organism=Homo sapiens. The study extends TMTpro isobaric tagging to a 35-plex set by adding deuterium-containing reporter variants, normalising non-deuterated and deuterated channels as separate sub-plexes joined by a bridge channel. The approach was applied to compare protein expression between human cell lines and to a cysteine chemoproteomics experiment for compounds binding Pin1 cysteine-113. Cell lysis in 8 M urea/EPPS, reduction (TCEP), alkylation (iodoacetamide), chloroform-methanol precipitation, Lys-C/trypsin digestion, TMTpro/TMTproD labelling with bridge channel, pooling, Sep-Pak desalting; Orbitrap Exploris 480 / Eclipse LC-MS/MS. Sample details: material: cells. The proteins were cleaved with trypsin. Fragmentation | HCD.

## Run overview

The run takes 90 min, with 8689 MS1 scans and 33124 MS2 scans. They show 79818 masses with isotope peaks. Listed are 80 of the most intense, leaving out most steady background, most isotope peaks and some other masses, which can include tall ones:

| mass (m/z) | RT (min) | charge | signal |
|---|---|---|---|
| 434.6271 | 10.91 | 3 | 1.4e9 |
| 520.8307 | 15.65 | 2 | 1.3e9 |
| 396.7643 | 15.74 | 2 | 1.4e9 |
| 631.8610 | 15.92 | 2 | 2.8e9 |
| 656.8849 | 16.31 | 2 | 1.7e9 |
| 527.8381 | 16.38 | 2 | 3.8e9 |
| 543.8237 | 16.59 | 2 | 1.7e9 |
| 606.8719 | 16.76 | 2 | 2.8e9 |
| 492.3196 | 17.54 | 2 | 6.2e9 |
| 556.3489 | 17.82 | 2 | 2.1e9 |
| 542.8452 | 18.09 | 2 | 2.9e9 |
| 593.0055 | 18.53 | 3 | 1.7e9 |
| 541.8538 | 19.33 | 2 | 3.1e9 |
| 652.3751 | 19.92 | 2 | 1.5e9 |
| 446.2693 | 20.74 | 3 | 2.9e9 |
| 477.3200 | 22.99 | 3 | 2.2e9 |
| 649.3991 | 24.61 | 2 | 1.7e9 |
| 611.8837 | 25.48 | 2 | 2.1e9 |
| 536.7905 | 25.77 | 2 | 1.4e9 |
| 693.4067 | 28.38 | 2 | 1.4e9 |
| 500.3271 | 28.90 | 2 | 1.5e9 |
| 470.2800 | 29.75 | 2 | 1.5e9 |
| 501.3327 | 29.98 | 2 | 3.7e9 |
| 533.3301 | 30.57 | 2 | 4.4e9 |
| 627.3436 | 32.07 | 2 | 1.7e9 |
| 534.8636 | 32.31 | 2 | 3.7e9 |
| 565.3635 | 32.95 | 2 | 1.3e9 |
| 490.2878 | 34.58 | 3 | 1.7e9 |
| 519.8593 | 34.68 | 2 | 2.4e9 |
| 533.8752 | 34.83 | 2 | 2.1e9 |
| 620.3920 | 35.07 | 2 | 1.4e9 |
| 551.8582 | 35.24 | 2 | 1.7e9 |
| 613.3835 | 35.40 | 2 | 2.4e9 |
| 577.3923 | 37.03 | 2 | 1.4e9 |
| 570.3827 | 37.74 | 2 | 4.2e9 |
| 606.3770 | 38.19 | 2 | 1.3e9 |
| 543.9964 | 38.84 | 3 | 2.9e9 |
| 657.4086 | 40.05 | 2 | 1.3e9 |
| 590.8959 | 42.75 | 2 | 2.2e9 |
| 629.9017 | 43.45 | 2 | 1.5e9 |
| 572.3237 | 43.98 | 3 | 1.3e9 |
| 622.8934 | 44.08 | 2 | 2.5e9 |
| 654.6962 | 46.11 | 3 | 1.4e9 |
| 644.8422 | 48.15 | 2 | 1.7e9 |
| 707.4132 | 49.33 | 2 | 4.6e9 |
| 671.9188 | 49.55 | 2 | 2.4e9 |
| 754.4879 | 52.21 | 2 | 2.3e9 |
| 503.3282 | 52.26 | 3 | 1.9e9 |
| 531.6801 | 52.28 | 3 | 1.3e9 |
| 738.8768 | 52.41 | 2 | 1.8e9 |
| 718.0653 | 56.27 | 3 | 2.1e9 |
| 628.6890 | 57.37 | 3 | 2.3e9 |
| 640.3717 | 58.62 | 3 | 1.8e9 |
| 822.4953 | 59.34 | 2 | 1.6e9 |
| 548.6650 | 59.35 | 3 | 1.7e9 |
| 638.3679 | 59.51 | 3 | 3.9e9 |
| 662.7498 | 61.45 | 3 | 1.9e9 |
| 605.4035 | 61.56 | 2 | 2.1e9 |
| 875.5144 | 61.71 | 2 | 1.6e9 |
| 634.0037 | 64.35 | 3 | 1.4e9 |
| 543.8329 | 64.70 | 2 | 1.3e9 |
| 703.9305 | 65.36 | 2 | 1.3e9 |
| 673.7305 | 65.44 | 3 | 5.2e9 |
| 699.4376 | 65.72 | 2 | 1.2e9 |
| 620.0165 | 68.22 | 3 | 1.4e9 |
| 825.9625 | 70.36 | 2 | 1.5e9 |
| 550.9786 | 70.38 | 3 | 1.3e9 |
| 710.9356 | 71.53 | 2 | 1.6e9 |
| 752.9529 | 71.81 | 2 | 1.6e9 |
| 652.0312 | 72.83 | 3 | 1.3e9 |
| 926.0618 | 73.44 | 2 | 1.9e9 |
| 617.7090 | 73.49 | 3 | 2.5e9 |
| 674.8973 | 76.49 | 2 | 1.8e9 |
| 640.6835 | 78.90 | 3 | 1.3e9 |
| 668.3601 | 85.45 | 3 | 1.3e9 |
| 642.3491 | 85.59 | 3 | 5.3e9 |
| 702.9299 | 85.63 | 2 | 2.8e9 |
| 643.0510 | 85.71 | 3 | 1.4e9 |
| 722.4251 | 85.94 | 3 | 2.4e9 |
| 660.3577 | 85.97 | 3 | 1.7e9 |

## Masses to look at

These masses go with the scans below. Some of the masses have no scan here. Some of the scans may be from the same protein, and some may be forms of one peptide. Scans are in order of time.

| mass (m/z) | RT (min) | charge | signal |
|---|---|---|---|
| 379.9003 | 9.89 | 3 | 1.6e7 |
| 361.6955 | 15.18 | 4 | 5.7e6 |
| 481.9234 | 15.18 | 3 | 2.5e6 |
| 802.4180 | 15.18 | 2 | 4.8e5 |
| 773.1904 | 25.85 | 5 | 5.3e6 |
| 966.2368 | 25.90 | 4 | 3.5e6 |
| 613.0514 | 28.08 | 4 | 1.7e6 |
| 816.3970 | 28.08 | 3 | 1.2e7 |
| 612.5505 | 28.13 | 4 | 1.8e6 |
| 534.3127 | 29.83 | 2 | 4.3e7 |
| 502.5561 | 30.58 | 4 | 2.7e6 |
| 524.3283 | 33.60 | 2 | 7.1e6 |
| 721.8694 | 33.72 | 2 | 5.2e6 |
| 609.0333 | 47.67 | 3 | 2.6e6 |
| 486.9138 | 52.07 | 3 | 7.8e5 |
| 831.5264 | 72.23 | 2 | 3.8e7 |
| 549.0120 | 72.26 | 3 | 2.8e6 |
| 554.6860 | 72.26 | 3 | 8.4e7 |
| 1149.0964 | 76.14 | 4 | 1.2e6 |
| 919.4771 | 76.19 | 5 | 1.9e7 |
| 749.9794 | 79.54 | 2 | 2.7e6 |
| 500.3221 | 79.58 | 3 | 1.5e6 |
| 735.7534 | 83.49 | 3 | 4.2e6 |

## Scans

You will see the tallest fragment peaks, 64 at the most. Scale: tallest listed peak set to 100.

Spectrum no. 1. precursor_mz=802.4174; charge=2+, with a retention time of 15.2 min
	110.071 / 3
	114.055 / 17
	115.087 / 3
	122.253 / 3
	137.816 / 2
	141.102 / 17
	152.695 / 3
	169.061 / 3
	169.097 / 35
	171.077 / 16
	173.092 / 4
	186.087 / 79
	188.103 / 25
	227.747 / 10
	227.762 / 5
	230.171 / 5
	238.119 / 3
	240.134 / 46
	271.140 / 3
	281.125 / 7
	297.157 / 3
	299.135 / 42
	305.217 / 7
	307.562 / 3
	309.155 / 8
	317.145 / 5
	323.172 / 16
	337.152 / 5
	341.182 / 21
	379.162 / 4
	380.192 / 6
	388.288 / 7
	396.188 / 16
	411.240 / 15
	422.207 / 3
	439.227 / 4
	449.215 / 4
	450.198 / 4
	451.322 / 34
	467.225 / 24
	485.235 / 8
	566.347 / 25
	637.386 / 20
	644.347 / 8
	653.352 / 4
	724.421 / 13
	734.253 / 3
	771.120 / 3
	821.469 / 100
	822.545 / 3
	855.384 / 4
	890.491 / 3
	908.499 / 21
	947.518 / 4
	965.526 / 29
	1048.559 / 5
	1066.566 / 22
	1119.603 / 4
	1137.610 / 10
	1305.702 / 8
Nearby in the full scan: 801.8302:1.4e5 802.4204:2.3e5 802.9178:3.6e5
Labelled peaks: 114.055: b1; 141.102: internal-PA-CO; 169.097: internal-PA; 171.077: b2; 173.092: internal-AT; 186.087: internal-GQ; 240.134: internal-PAA; 271.140: a3; 281.125: b3-H2O; 297.157: internal-QPA; 299.135: b3; 305.217: whole tag; 317.145: internal-ATGS; 341.182: internal-PAAT; 379.162: b4-NH3; 396.188: b4; 439.227: a5; 449.215: b5-H2O; 450.198: b5-NH3; 451.322: y1; 467.225: b5; 485.235: internal-PAATGS; 566.347: y2; 637.386: y3; 644.347: y11-H2O++; 653.352: y11++; 724.421: y4; 821.469: y5; 890.491: y6-H2O; 908.499: y6; 947.518: y7-H2O; 965.526: y7; 1048.559: y8-H2O; 1066.566: y8; 1119.603: y9-H2O; 1137.610: y9; 1305.702: y11
Plausible peptides:
1) [Acetyl]-AGQPAATGSPSADK[TMTpro]	0.99
From: Protein C3orf33 (C3orf33, Q6P1S2)

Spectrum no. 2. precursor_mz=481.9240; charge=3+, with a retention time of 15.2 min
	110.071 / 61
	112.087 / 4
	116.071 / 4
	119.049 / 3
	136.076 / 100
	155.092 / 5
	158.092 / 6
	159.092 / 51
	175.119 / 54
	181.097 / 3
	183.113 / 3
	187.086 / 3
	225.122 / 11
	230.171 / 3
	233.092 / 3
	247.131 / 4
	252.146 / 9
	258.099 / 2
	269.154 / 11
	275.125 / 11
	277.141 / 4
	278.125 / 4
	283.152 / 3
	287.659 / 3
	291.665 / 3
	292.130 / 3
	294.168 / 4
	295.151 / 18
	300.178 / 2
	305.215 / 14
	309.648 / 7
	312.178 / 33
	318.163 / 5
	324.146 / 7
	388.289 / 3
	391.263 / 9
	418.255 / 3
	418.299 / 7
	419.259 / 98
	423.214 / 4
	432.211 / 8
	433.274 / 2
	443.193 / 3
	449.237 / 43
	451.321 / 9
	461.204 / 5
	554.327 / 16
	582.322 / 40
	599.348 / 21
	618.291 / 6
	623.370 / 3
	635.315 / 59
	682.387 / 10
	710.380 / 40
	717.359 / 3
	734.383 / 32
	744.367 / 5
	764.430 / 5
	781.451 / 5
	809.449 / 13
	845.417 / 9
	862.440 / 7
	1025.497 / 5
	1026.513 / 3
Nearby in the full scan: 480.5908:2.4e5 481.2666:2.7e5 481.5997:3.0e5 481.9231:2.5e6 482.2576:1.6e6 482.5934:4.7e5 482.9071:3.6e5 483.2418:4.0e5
Labelled peaks: 110.071: H immonium; 112.087: R-NH3 immonium; 136.076: Y immonium; 158.092: y1-NH3; 159.092: W immonium; 175.119: y1; 225.122: y3++; 247.131: internal-HH-CO; 275.125: internal-HH; 292.130: internal-YQ; 294.168: y2-H2O; 295.151: y2-NH3; 305.215: whole tag; 309.648: y4-NH3++; 312.178: y2; 318.163: y4++; 324.146: internal-WH; 391.263: a1; 419.259: b1; 423.214: y6-NH3++; 432.211: y3-NH3; 449.237: y3; 461.204: internal-WHH; 554.327: a2; 582.322: b2; 618.291: y4-NH3; 635.315: y4; 682.387: a3; 710.380: b3; 717.359: y5-NH3; 734.383: y5; 781.451: a4; 809.449: b4; 845.417: y6-NH3; 862.440: y6; 1025.497: y7
Plausible peptides:
1) [TMTpro]-NYQVWHHR	0.99
From: Protein farnesyltransferase/geranylgeranyltransferase type-1 subunit alpha (FNTA, P49354)

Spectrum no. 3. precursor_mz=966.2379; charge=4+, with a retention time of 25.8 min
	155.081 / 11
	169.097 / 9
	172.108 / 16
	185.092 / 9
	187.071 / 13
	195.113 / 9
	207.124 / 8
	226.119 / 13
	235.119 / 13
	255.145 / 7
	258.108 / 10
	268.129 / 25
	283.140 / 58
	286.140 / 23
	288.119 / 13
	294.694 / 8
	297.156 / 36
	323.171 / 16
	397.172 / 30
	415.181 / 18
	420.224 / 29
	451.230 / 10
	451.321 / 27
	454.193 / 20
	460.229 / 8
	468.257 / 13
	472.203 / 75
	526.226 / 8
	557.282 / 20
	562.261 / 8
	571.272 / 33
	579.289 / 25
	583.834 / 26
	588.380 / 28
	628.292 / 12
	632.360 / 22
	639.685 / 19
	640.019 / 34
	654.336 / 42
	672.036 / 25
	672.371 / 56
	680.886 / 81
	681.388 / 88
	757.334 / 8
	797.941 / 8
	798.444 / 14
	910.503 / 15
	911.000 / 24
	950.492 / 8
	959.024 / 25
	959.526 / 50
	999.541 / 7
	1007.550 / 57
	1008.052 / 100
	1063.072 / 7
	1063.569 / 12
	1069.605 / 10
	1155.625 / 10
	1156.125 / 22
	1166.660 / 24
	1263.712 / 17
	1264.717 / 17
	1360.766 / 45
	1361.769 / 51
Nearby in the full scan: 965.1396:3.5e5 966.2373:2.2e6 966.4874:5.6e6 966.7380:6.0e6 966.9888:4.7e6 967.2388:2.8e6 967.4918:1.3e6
Labelled peaks: 155.081: internal-PG; 169.097: internal-PA; 185.092: b2; 187.071: internal-EG; 195.113: internal-PP; 207.124: internal-PH-CO; 226.119: internal-QP; 235.119: internal-PH; 258.108: internal-GEA; 268.129: b3-H2O; 283.140: internal-PGQ; 286.140: b3; 288.119: internal-TEG; 294.694: y2++; 297.156: internal-QPA; 323.171: internal-QPP; 397.172: b4-H2O; 415.181: b4; 420.224: internal-QPPP; 451.230: internal-PPQQ; 451.321: y1; 454.193: b5-H2O; 460.229: internal-PQPH; 472.203: b5; 557.282: internal-PPQPH; 571.272: b6; 579.289: internal-PPQQQ; 583.834: y7++; 588.380: y2; 628.292: b7; 632.360: y8++; 639.685: y14+++; 640.019: y14+++ iso1; 654.336: internal-PPPQPH; 672.036: y15+++; 672.371: y9-NH3++; 680.886: y9++; 681.388: y9++ iso1; 757.334: b8; 797.941: y11++; 798.444: y11++ iso1; 910.503: y13++; 911.000: y13++ iso1; 959.024: y14++; 959.526: y14++ iso1; 1007.550: y15++; 1008.052: y15++ iso1; 1063.072: y16-NH3++; 1063.569: y16-NH3++ iso1; 1069.605: y6; 1155.625: y18++; 1156.125: y18++ iso1; 1166.660: y7; 1263.712: y8; 1264.717: y8 iso1; 1360.766: y9; 1361.769: y9 iso1
Plausible peptides:
1) [Acetyl]-AATEGVGEAAQGGEPGQPAQPPPQPHPPPPQQQHK[TMTpro]	0.99
From: Protein farnesyltransferase/geranylgeranyltransferase type-1 subunit alpha (FNTA, P49354)

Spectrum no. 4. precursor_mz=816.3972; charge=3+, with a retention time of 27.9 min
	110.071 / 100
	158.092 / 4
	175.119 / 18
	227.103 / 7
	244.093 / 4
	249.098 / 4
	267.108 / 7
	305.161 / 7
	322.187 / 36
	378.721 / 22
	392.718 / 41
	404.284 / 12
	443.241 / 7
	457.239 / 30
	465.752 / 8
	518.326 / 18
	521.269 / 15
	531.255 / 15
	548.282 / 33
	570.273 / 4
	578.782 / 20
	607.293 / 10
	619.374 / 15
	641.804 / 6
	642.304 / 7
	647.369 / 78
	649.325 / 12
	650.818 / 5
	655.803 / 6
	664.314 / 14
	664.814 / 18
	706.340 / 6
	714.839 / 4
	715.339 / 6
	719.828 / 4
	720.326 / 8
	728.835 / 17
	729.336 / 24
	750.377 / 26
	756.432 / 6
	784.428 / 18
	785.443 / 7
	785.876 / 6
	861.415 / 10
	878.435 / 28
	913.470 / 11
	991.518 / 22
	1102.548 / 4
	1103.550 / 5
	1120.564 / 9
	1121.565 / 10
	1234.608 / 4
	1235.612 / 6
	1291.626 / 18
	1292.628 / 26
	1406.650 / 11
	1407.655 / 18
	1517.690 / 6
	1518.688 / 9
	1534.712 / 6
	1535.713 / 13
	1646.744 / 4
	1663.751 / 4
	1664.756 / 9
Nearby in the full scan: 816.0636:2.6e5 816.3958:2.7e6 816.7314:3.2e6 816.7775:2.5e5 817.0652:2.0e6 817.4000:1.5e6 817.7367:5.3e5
Labelled peaks: 110.071: H immonium; 158.092: y1-NH3; 175.119: y1; 227.103: internal-PE; 244.093: internal-NE; 249.098: internal-EH-H2O; 267.108: internal-EH; 305.161: y2-NH3; 322.187: y2; 392.718: b4++; 404.284: b1; 457.239: b5++; 518.326: b2; 521.269: b6++; 531.255: y4-NH3; 548.282: y4; 570.273: b7-NH3++; 578.782: b7++; 607.293: b8++; 619.374: a3; 647.369: b3; 649.325: y5; 655.803: b9-NH3++; 664.314: b9++; 664.814: b9++ iso1; 719.828: b10-H2O++; 720.326: b10-NH3++; 728.835: b10++; 729.336: b10++ iso1; 750.377: y6; 756.432: a4; 784.428: b4; 861.415: y7-NH3; 878.435: y7; 913.470: b5; 991.518: y8; 1102.548: y9-H2O; 1120.564: y9; 1121.565: y9 iso1; 1234.608: y10; 1235.612: y10 iso1; 1291.626: y11; 1292.628: y11 iso1; 1406.650: y12; 1407.655: y12 iso1; 1517.690: y13-NH3; 1518.688: y13-NH3 iso1; 1534.712: y13; 1663.751: y14
Plausible peptides:
1) [TMTpro]-VNEHEQDGNELQTTPEFR	0.99
From: Protein CUSTOS (CUSTOS, Q96C57)

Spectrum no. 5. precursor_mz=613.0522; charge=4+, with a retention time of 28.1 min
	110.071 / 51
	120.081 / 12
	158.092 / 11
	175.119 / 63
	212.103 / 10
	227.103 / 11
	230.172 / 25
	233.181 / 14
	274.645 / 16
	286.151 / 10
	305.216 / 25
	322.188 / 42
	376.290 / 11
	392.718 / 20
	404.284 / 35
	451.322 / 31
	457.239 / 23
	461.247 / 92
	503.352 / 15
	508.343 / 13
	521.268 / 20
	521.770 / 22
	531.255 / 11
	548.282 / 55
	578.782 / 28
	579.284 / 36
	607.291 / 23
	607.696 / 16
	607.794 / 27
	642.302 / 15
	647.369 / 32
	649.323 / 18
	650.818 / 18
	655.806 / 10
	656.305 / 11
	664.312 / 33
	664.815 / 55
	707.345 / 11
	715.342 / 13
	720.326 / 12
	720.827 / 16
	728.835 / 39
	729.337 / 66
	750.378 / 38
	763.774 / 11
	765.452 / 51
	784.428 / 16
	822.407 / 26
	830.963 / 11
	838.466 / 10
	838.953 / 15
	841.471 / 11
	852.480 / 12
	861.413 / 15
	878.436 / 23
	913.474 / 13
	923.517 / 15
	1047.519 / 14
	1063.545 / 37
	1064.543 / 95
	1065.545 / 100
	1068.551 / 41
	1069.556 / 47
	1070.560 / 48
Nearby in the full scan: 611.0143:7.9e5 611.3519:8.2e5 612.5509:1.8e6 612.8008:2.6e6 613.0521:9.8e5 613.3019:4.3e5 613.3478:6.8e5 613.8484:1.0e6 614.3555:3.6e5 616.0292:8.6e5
Labelled peaks: 110.071: H immonium; 120.081: F immonium; 158.092: y1-NH3; 175.119: y1; 274.645: y4++; 305.216: whole tag; 322.188: y2; 376.290: a1; 392.718: b4++; 404.284: b1; 457.239: b5++; 521.268: b6++; 521.770: b6++ iso1; 531.255: y4-NH3; 548.282: y4; 578.782: b7++; 579.284: b7++ iso1; 607.291: b8++; 607.794: b8++ iso1; 647.369: b3; 655.806: b9-NH3++; 656.305: b9-NH3++ iso1; 664.312: b9++; 664.815: b9++ iso1; 720.326: b10-NH3++; 720.827: b10-NH3++ iso1; 728.835: b10++; 729.337: b10++ iso1; 750.378: y6; 784.428: b4; 861.413: y7-NH3; 878.436: y7; 913.474: b5
Plausible peptides:
1) [TMTpro]-VNEHEQDGNELQTTPEFR as its M+2 isotope	0.99
From: Protein CUSTOS (CUSTOS, Q96C57)

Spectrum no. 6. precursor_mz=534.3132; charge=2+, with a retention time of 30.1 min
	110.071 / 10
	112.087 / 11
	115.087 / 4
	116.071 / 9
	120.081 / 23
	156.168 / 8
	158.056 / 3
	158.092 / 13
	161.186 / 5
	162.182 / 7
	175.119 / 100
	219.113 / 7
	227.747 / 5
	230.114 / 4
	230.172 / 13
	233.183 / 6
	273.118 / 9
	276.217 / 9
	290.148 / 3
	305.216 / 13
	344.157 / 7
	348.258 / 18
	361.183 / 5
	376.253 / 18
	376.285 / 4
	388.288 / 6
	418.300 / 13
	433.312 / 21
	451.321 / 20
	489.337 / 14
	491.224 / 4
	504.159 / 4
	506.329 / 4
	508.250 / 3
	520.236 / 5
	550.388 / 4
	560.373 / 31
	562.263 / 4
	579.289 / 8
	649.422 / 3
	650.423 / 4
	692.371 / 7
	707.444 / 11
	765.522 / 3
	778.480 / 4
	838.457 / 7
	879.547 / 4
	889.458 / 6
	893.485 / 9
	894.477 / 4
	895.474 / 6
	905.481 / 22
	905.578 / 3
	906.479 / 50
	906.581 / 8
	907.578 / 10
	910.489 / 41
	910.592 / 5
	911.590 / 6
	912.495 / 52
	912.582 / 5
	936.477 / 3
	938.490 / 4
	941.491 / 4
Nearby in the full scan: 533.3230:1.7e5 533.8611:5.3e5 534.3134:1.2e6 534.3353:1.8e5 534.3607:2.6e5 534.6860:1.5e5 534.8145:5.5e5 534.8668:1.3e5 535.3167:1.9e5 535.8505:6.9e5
Labelled peaks: 112.087: R-NH3 immonium; 120.081: F immonium; 158.092: y1-NH3; 175.119: y1; 273.118: y2-NH3; 290.148: y2; 305.216: whole tag; 344.157: y3-NH3; 348.258: a1; 361.183: y3; 376.253: b1; 489.337: b2; 491.224: y4-NH3; 508.250: y4; 560.373: b3; 562.263: y5-NH3; 579.289: y5; 692.371: y6; 707.444: b4; 778.480: b5
Plausible peptides:
1) [TMTpro]-AIAFADR	0.99
From: Glutamyl-tRNA(Gln) amidotransferase subunit C, mitochondrial (GATC, O43716)

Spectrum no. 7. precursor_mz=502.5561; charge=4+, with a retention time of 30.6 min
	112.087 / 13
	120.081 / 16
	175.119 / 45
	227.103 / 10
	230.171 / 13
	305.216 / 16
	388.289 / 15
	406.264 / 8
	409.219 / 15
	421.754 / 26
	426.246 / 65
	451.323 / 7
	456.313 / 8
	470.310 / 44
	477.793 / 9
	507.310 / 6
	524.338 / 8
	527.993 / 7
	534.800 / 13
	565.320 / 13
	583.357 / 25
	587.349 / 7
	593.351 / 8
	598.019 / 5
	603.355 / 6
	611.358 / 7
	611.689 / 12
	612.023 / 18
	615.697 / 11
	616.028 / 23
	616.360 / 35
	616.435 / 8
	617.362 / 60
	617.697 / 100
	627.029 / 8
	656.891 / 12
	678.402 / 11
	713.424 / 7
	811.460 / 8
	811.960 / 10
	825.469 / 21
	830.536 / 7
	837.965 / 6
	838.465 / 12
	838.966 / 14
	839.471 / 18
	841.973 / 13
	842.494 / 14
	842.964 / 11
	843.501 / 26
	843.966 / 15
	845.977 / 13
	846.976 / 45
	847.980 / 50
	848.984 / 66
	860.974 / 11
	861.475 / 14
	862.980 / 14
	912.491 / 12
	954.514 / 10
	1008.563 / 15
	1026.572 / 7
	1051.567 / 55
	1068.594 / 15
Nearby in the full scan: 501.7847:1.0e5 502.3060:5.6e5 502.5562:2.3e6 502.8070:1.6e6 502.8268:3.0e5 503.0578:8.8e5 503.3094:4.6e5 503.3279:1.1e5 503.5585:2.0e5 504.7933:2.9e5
Labelled peaks: 112.087: R-NH3 immonium; 120.081: F immonium; 175.119: y1; 305.216: whole tag; 406.264: b1; 409.219: y4-NH3; 421.754: y7++; 426.246: y4; 470.310: b3++; 507.310: b2; 527.993: b8+++; 534.800: y9++; 565.320: y5-NH3; 583.357: b5++; 656.891: b6++; 678.402: y6-NH3; 825.469: y7-NH3; 842.494: y7; 954.514: y8-NH3; 1051.567: y9-NH3; 1068.594: y9
Plausible peptides:
1) [TMTpro]-TTK[TMTpro]PEFLRPGPR	0.99
From: Girdin (CCDC88A, Q3V6T2)

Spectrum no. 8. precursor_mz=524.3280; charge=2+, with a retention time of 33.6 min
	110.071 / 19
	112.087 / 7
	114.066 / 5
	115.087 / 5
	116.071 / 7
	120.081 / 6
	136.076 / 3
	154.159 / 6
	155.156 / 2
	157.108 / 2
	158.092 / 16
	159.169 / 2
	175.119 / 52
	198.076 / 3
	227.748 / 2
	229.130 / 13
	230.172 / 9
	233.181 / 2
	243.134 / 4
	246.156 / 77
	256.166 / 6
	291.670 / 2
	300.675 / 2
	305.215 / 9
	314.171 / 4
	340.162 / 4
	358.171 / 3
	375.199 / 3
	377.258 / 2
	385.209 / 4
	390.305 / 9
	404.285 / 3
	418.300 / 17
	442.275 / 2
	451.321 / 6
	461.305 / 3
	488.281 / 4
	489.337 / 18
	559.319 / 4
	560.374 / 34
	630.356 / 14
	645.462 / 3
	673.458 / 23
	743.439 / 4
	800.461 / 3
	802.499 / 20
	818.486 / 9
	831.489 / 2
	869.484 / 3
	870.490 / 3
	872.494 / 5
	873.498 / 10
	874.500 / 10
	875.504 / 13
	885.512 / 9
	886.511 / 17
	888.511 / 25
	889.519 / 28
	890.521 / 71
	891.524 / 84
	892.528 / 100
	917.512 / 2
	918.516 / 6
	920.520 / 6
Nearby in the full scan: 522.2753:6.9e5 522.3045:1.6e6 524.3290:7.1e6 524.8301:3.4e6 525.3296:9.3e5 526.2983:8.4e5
Labelled peaks: 112.087: R-NH3 immonium; 157.108: y1-H2O; 158.092: y1-NH3; 175.119: y1; 229.130: y2-NH3; 246.156: y2; 256.166: internal-AAL; 305.215: whole tag; 314.171: internal-ALE; 358.171: y3-NH3; 375.199: y3; 385.209: internal-AALE; 390.305: a1; 418.300: b1; 488.281: y4; 489.337: b2; 559.319: y5; 560.374: b3; 630.356: y6; 645.462: a4; 673.458: b4; 802.499: b5
Plausible peptides:
1) [TMTpro]-IAALEAR	0.60
2) [TMTpro]-LAALEAR	0.40
Leucine and isoleucine cannot be told apart here.
From: Girdin (CCDC88A, Q3V6T2) (or a close relative)

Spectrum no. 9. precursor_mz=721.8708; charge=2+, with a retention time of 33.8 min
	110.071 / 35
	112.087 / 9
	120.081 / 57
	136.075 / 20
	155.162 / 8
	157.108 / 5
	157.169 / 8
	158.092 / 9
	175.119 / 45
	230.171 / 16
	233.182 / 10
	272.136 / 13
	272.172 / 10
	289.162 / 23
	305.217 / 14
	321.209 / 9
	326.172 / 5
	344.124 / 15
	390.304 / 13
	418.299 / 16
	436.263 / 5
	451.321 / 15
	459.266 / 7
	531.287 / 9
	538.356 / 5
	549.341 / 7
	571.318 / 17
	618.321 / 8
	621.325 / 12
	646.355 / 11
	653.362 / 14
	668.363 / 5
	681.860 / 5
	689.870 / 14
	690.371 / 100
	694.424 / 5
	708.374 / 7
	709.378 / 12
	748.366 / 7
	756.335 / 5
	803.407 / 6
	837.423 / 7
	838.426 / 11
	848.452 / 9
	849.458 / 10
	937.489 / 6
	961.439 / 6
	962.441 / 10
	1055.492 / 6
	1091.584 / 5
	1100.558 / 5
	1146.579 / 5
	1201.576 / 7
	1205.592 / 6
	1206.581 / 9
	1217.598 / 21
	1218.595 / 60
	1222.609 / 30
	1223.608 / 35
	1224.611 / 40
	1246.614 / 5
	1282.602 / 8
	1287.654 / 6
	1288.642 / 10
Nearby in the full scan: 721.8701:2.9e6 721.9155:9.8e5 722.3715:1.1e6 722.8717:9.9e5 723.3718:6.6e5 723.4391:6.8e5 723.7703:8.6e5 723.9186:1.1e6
Labelled peaks: 112.087: R-NH3 immonium; 157.108: y1-H2O; 158.092: y1-NH3; 175.119: y1; 272.136: y2-NH3; 289.162: y2; 305.217: whole tag; 390.304: a1; 418.299: b1; 531.287: y4; 549.341: b2; 689.870: precursor-CH4SO++; 848.452: b5-CH4SO; 849.458: b5-CH4SO iso1; 961.439: y8-CH4SO
Plausible peptides:
1) [TMTpro]-LMM[Oxidation]SELENR	0.85
2) something else	0.15
From: Adenylate kinase 4, mitochondrial (AK4, P27144)

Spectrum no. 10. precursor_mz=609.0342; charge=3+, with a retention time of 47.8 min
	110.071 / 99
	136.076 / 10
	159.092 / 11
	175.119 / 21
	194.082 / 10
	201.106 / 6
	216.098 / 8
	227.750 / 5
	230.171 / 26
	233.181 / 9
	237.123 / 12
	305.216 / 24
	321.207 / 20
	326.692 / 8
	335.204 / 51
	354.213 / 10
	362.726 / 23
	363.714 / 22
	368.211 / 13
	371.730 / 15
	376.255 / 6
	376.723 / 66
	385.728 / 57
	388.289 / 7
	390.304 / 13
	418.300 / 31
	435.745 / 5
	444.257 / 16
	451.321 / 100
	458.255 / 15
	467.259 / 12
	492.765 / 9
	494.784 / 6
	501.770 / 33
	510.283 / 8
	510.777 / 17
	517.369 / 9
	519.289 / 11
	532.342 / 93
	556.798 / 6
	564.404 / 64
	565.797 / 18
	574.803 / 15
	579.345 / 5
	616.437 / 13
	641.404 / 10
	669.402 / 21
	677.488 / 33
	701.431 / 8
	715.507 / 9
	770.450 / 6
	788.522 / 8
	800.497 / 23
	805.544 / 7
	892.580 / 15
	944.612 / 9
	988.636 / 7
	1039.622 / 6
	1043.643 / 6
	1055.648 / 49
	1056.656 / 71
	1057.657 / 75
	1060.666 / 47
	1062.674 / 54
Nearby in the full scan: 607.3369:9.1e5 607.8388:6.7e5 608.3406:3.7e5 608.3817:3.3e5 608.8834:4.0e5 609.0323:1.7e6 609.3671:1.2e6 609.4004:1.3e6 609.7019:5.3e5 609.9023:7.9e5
Labelled peaks: 110.071: H immonium; 136.076: Y immonium; 216.098: internal-SQ; 305.216: whole tag; 326.692: b3-NH3++; 335.204: b3++; 376.723: b4-H2O++; 385.728: b4++; 390.304: a1; 418.300: b1; 451.321: y1; 458.255: b5-H2O++; 467.259: b5++; 501.770: b6-H2O++; 510.777: b6++; 532.342: b2; 564.404: y2; 565.797: b7-H2O++; 574.803: b7++; 641.404: a3; 669.402: b3; 677.488: y3; 770.450: b4; 788.522: y4-NH3; 805.544: y4; 892.580: y5; 1055.648: y6
Plausible peptides:
1) [TMTpro]-LNHTYSQLLK[TMTpro]	0.99
From: Girdin (CCDC88A, Q3V6T2)

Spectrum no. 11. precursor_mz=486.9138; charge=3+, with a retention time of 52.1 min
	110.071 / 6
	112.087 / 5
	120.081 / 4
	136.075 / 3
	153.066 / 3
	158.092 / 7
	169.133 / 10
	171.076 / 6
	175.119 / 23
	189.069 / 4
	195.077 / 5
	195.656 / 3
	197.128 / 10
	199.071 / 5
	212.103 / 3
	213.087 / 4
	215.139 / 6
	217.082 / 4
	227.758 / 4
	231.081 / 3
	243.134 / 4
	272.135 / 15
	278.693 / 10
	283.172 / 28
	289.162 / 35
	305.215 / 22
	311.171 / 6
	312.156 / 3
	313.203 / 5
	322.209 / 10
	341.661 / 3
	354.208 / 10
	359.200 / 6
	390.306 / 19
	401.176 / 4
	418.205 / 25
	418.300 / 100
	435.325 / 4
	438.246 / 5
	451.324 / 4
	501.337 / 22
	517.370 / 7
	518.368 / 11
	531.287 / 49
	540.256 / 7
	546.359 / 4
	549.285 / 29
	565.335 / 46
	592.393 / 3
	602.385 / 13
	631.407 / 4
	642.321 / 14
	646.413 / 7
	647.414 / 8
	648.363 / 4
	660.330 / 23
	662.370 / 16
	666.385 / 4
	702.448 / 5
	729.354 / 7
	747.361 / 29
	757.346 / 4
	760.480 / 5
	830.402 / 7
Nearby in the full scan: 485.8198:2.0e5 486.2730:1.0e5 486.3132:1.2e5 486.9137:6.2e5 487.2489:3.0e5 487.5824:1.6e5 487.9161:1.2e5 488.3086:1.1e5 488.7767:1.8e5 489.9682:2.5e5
Against scan 9, this peptide measures about 15.99 Da heavier. The peaks in common include scan 9's b1, y1, y2 and y4. Shifted by that mass: scan 9's b2 to 565.335.
Labelled peaks: 112.087: R-NH3 immonium; 158.092: y1-NH3; 175.119: y1; 199.071: internal-SE-H2O; 215.139: internal-EL-CO; 217.082: internal-SE; 243.134: internal-EL; 272.135: y2-NH3; 289.162: y2; 305.215: whole tag; 390.306: a1; 401.176: y3-NH3; 418.205: y3; 418.300: b1; 501.337: b2-CH4SO; 531.287: y4; 565.335: b2; 642.321: y5-H2O; 660.330: y5; 729.354: y6-H2O; 747.361: y6; 830.402: y7-CH4SO
Plausible peptides:
1) [TMTpro]-LM[Oxidation]M[Oxidation]SELENR	0.99
From: Adenylate kinase 4, mitochondrial (AK4, P27144)

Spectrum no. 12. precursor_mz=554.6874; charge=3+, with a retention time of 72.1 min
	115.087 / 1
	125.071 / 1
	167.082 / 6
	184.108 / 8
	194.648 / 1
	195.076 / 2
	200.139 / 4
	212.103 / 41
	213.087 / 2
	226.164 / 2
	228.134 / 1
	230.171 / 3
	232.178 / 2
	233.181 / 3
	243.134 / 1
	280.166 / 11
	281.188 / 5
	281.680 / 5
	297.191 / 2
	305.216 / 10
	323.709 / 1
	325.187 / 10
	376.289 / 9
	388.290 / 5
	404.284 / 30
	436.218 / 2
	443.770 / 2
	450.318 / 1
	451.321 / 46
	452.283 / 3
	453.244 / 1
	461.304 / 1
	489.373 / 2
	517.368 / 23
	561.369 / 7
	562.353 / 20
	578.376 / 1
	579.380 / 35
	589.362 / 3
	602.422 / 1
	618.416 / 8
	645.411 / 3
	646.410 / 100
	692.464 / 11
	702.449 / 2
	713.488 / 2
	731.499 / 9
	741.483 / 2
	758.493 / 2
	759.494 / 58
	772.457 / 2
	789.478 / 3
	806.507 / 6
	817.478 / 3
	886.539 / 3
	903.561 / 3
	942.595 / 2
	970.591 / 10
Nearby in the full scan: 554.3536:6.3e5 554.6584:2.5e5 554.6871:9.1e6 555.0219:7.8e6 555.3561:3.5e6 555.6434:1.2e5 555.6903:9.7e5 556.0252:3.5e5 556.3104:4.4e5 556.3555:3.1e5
Labelled peaks: 184.108: internal-PN-CO; 200.139: internal-NI-CO; 212.103: internal-PN; 226.164: y1++; 228.134: internal-NI; 243.134: internal-IE; 281.680: y2-NH3++; 305.216: whole tag; 325.187: internal-LPN; 376.289: a1; 404.284: b1; 443.770: y5-NH3++; 451.321: y1; 452.283: y5++; 453.244: internal-PNIQ; 489.373: a2; 517.368: b2; 561.369: y2-H2O; 562.353: y2-NH3; 579.380: y2; 618.416: a3; 646.410: b3; 692.464: y3; 731.499: a4; 741.483: b4-H2O; 759.494: b4; 789.478: y4-NH3; 806.507: y4; 886.539: y5-NH3; 903.561: y5; 942.595: a6; 970.591: b6
Plausible peptides:
1) [TMTpro]-VIELPNIQK[TMTpro]	0.99
From: Ubiquitin carboxyl-terminal hydrolase 11 (USP11, P51784)

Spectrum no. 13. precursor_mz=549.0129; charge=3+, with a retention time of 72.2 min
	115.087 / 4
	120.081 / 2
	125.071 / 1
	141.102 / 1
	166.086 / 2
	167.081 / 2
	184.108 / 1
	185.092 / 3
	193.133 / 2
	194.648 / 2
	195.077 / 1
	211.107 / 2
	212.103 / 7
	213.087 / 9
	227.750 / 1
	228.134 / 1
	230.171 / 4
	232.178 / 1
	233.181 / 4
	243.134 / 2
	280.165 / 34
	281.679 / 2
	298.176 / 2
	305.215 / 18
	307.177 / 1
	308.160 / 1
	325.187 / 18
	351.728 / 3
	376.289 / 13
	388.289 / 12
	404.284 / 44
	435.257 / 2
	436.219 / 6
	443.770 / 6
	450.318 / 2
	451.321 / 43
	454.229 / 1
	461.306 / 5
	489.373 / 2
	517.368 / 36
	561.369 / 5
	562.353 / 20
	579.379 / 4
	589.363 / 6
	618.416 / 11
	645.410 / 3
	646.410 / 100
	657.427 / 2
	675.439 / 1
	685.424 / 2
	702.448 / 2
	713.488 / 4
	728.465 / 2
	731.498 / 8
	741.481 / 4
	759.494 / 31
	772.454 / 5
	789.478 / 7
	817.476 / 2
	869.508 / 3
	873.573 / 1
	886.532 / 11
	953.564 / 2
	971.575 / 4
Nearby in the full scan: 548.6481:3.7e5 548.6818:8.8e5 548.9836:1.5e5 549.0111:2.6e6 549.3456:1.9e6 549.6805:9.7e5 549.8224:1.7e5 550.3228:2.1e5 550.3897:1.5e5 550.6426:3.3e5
Relative to scan 12, the neutral mass is about 17.02 Da lighter. Shared peaks include scan 12's b1, b2, b3, b4, y1 and y2. Shifted by that mass, divided by the ion's charge: scan 12's b6 to 953.564, y4 to 789.478, y5 to 886.532, y5++ to 443.770.
Labelled peaks: 167.081: internal-PN[Ammonia-loss]-CO; 195.077: internal-PN[Ammonia-loss]; 211.107: internal-N[Ammonia-loss]I; 243.134: internal-IE; 281.679: y2-NH3++; 305.215: whole tag; 308.160: internal-LPN[Ammonia-loss]; 376.289: a1; 404.284: b1; 435.257: y5-NH3++; 436.219: internal-PN[Ammonia-loss]IQ; 443.770: y5++; 451.321: y1; 489.373: a2; 517.368: b2; 561.369: y2-H2O; 562.353: y2-NH3; 579.379: y2; 618.416: a3; 646.410: b3; 675.439: y3-NH3; 731.498: a4; 741.481: b4-H2O; 759.494: b4; 772.454: y4-NH3; 789.478: y4; 869.508: y5-NH3; 886.532: y5; 953.564: b6
Plausible peptides:
1) [TMTpro]-VIELPN[Ammonia-loss]IQK[TMTpro]	0.70
2) something else	0.30
From: Ubiquitin carboxyl-terminal hydrolase 11 (USP11, P51784), if the peptide is right

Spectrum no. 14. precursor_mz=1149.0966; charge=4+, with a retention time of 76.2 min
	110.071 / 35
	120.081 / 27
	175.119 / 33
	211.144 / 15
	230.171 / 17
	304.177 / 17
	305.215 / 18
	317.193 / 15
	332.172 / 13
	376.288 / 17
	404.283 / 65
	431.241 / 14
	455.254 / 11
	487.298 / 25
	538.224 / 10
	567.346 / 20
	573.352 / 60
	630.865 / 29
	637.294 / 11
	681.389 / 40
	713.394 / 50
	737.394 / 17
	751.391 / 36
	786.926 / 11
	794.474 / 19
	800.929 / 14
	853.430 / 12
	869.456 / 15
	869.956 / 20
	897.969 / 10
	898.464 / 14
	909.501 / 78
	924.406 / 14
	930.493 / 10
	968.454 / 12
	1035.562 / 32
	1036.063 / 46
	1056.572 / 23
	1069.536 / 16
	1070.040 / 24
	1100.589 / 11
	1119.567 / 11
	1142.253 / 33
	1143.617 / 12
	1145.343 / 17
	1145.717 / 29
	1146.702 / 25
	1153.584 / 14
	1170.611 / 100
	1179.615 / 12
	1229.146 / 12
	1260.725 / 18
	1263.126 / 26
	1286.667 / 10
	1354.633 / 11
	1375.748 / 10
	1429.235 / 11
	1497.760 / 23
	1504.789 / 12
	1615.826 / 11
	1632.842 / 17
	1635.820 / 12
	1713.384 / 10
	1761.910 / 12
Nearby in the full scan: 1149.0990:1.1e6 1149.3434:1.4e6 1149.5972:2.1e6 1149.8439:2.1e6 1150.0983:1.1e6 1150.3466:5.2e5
Labelled peaks: 110.071: H immonium; 120.081: F immonium; 175.119: y1; 211.144: internal-PL; 305.215: whole tag; 317.193: y3; 332.172: internal-PPH; 376.288: a1; 404.283: b1; 431.241: internal-PPHV; 487.298: y5; 567.346: b2; 573.352: y8++; 630.865: y9++; 681.389: b3; 713.394: y7; 751.391: b10++; 794.474: b4; 800.929: b11++; 869.456: b12++; 869.956: b12++ iso1; 897.969: b13++; 898.464: b13++ iso1; 909.501: b5; 930.493: y14++; 1035.562: y16++; 1036.063: y16++ iso1; 1056.572: b6; 1069.536: b16++; 1070.040: b16++ iso1; 1153.584: b7-NH3; 1170.611: b7; 1260.725: y9; 1375.748: y10; 1504.789: y11; 1615.826: y12-NH3; 1632.842: y12
Plausible peptides:
1) [TMTpro]-VYNLDFNPPHVHGIDDVTGEPLVQQEDDK[TMTpro]PEAVAAR	0.99
From: Adenylate kinase 4, mitochondrial (AK4, P27144)

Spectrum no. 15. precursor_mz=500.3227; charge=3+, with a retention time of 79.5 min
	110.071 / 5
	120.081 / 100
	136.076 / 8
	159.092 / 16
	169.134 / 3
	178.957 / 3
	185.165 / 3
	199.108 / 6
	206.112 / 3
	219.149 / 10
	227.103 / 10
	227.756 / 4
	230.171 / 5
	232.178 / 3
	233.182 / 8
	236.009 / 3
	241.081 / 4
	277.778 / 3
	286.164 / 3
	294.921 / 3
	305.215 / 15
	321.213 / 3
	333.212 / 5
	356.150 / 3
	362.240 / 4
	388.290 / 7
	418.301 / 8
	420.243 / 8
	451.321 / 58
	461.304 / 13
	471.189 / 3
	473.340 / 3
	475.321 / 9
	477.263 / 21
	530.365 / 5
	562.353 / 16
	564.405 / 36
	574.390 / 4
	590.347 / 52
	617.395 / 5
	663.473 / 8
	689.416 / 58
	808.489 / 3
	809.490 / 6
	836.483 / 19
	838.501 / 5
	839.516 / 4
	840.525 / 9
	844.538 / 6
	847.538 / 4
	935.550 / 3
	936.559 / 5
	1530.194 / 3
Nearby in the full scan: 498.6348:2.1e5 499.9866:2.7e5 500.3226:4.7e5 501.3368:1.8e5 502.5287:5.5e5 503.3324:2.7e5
Labelled peaks: 120.081: F immonium; 305.215: whole tag; 420.243: b1; 451.321: y1; 477.263: b2; 562.353: a3; 564.405: y2; 590.347: b3; 663.473: y3; 689.416: b4; 808.489: a5; 836.483: b5; 935.550: b6
Plausible peptides:
1) [TMTpro]-DGIVFVLK[TMTpro]	0.99
From: Vang-like protein 1 (VANGL1, Q8TAA9)

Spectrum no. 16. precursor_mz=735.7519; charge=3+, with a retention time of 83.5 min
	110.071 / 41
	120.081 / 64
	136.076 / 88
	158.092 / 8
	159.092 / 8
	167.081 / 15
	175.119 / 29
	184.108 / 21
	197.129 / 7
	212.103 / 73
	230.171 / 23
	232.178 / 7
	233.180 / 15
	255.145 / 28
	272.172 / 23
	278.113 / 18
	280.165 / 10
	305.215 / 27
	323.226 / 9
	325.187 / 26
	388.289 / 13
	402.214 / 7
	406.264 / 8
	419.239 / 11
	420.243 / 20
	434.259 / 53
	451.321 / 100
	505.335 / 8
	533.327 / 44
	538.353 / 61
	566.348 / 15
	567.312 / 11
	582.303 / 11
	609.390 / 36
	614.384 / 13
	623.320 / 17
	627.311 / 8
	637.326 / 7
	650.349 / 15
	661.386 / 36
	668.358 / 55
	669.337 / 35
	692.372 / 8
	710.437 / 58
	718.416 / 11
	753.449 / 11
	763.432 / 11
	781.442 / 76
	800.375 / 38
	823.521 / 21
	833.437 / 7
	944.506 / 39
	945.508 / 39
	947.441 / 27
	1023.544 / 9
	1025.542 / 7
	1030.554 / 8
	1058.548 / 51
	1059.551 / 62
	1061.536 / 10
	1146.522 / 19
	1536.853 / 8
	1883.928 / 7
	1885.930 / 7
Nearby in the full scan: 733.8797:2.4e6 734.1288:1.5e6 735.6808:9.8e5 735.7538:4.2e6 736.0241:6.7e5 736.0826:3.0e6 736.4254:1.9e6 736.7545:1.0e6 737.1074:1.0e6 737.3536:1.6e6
Labelled peaks: 120.081: F immonium; 136.076: Y immonium; 184.108: internal-NP-CO; 212.103: internal-NP; 278.113: internal-YN; 305.215: whole tag; 325.187: internal-PNL; 420.243: b1; 451.321: y1; 538.353: y2; 567.312: b2; 609.390: y3; 650.349: b3-H2O; 668.358: b3; 710.437: y4; 753.449: a4; 763.432: b4-H2O; 781.442: b4; 823.521: y5; 944.506: b5; 945.508: b5 iso1; 1030.554: a6; 1058.548: b6; 1059.551: b6 iso1
Plausible peptides:
1) [TMTpro]-DFTIYNPNLLTASK[TMTpro]	0.99
From: Vang-like protein 1 (VANGL1, Q8TAA9)

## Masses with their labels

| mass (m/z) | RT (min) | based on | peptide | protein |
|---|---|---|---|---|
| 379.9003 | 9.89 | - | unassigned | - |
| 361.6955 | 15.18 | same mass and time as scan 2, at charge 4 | [TMTpro]-NYQVWHHR | FNTA |
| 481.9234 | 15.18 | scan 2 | [TMTpro]-NYQVWHHR | FNTA |
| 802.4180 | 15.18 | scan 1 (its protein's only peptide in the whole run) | [Acetyl]-AGQPAATGSPSADK[TMTpro] | C3orf33 (rests on one peptide) |
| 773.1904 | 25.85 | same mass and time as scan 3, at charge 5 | [Acetyl]-AATEGVGEAAQGGEPGQPAQPPPQPHPPPPQQQHK[TMTpro] | FNTA |
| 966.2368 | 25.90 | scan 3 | [Acetyl]-AATEGVGEAAQGGEPGQPAQPPPQPHPPPPQQQHK[TMTpro] | FNTA |
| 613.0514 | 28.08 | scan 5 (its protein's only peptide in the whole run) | [TMTpro]-VNEHEQDGNELQTTPEFR as its M+2 isotope | CUSTOS (rests on one peptide) |
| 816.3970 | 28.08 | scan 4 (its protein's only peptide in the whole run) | [TMTpro]-VNEHEQDGNELQTTPEFR | CUSTOS (rests on one peptide) |
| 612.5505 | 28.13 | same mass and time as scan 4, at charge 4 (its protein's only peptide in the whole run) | [TMTpro]-VNEHEQDGNELQTTPEFR | CUSTOS (rests on one peptide) |
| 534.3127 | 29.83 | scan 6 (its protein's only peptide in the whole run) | [TMTpro]-AIAFADR | GATC (rests on one peptide) |
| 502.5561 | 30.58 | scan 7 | [TMTpro]-TTK[TMTpro]PEFLRPGPR | CCDC88A |
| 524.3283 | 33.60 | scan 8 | [TMTpro]-IAALEAR (I or L uncertain) | CCDC88A (or a close relative) |
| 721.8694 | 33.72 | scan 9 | [TMTpro]-LMM[Oxidation]SELENR | AK4 |
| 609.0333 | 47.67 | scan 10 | [TMTpro]-LNHTYSQLLK[TMTpro] | CCDC88A |
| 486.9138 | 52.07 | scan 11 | [TMTpro]-LM[Oxidation]M[Oxidation]SELENR | AK4 |
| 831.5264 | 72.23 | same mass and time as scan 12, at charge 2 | [TMTpro]-VIELPNIQK[TMTpro] | USP11 |
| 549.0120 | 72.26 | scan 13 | [TMTpro]-VIELPN[Ammonia-loss]IQK[TMTpro] (uncertain) | USP11, if the peptide is right |
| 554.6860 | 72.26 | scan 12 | [TMTpro]-VIELPNIQK[TMTpro] | USP11 |
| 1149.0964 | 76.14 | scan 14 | [TMTpro]-VYNLDFNPPHVHGIDDVTGEPLVQQEDDK[TMTpro]PEAVAAR | AK4 |
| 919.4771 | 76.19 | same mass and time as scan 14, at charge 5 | [TMTpro]-VYNLDFNPPHVHGIDDVTGEPLVQQEDDK[TMTpro]PEAVAAR | AK4 |
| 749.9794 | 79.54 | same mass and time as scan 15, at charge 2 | [TMTpro]-DGIVFVLK[TMTpro] | VANGL1 |
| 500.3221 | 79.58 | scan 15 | [TMTpro]-DGIVFVLK[TMTpro] | VANGL1 |
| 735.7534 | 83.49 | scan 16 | [TMTpro]-DFTIYNPNLLTASK[TMTpro] | VANGL1 |

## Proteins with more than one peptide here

- Scans 2 and 3: 2 peptides of Protein farnesyltransferase/geranylgeranyltransferase type-1 subunit alpha (FNTA, P49354). These scans cover residues 2-36 and 165-172 of its 379 residues.
- Scans 7, 8 and 10: 3 peptides of Girdin (CCDC88A, Q3V6T2). These scans cover residues 976-982, 1250-1259 and 1748-1759 of its 1871 residues. 1 of the peptides could also come from a close relative.
- Scans 9, 11 and 14: 2 peptides of Adenylate kinase 4, mitochondrial (AK4, P27144). These scans cover residues 72-80 and 135-170 of its 223 residues.
- Scans 15 and 16: 2 peptides of Vang-like protein 1 (VANGL1, Q8TAA9). These scans cover residues 286-299 and 477-484 of its 524 residues.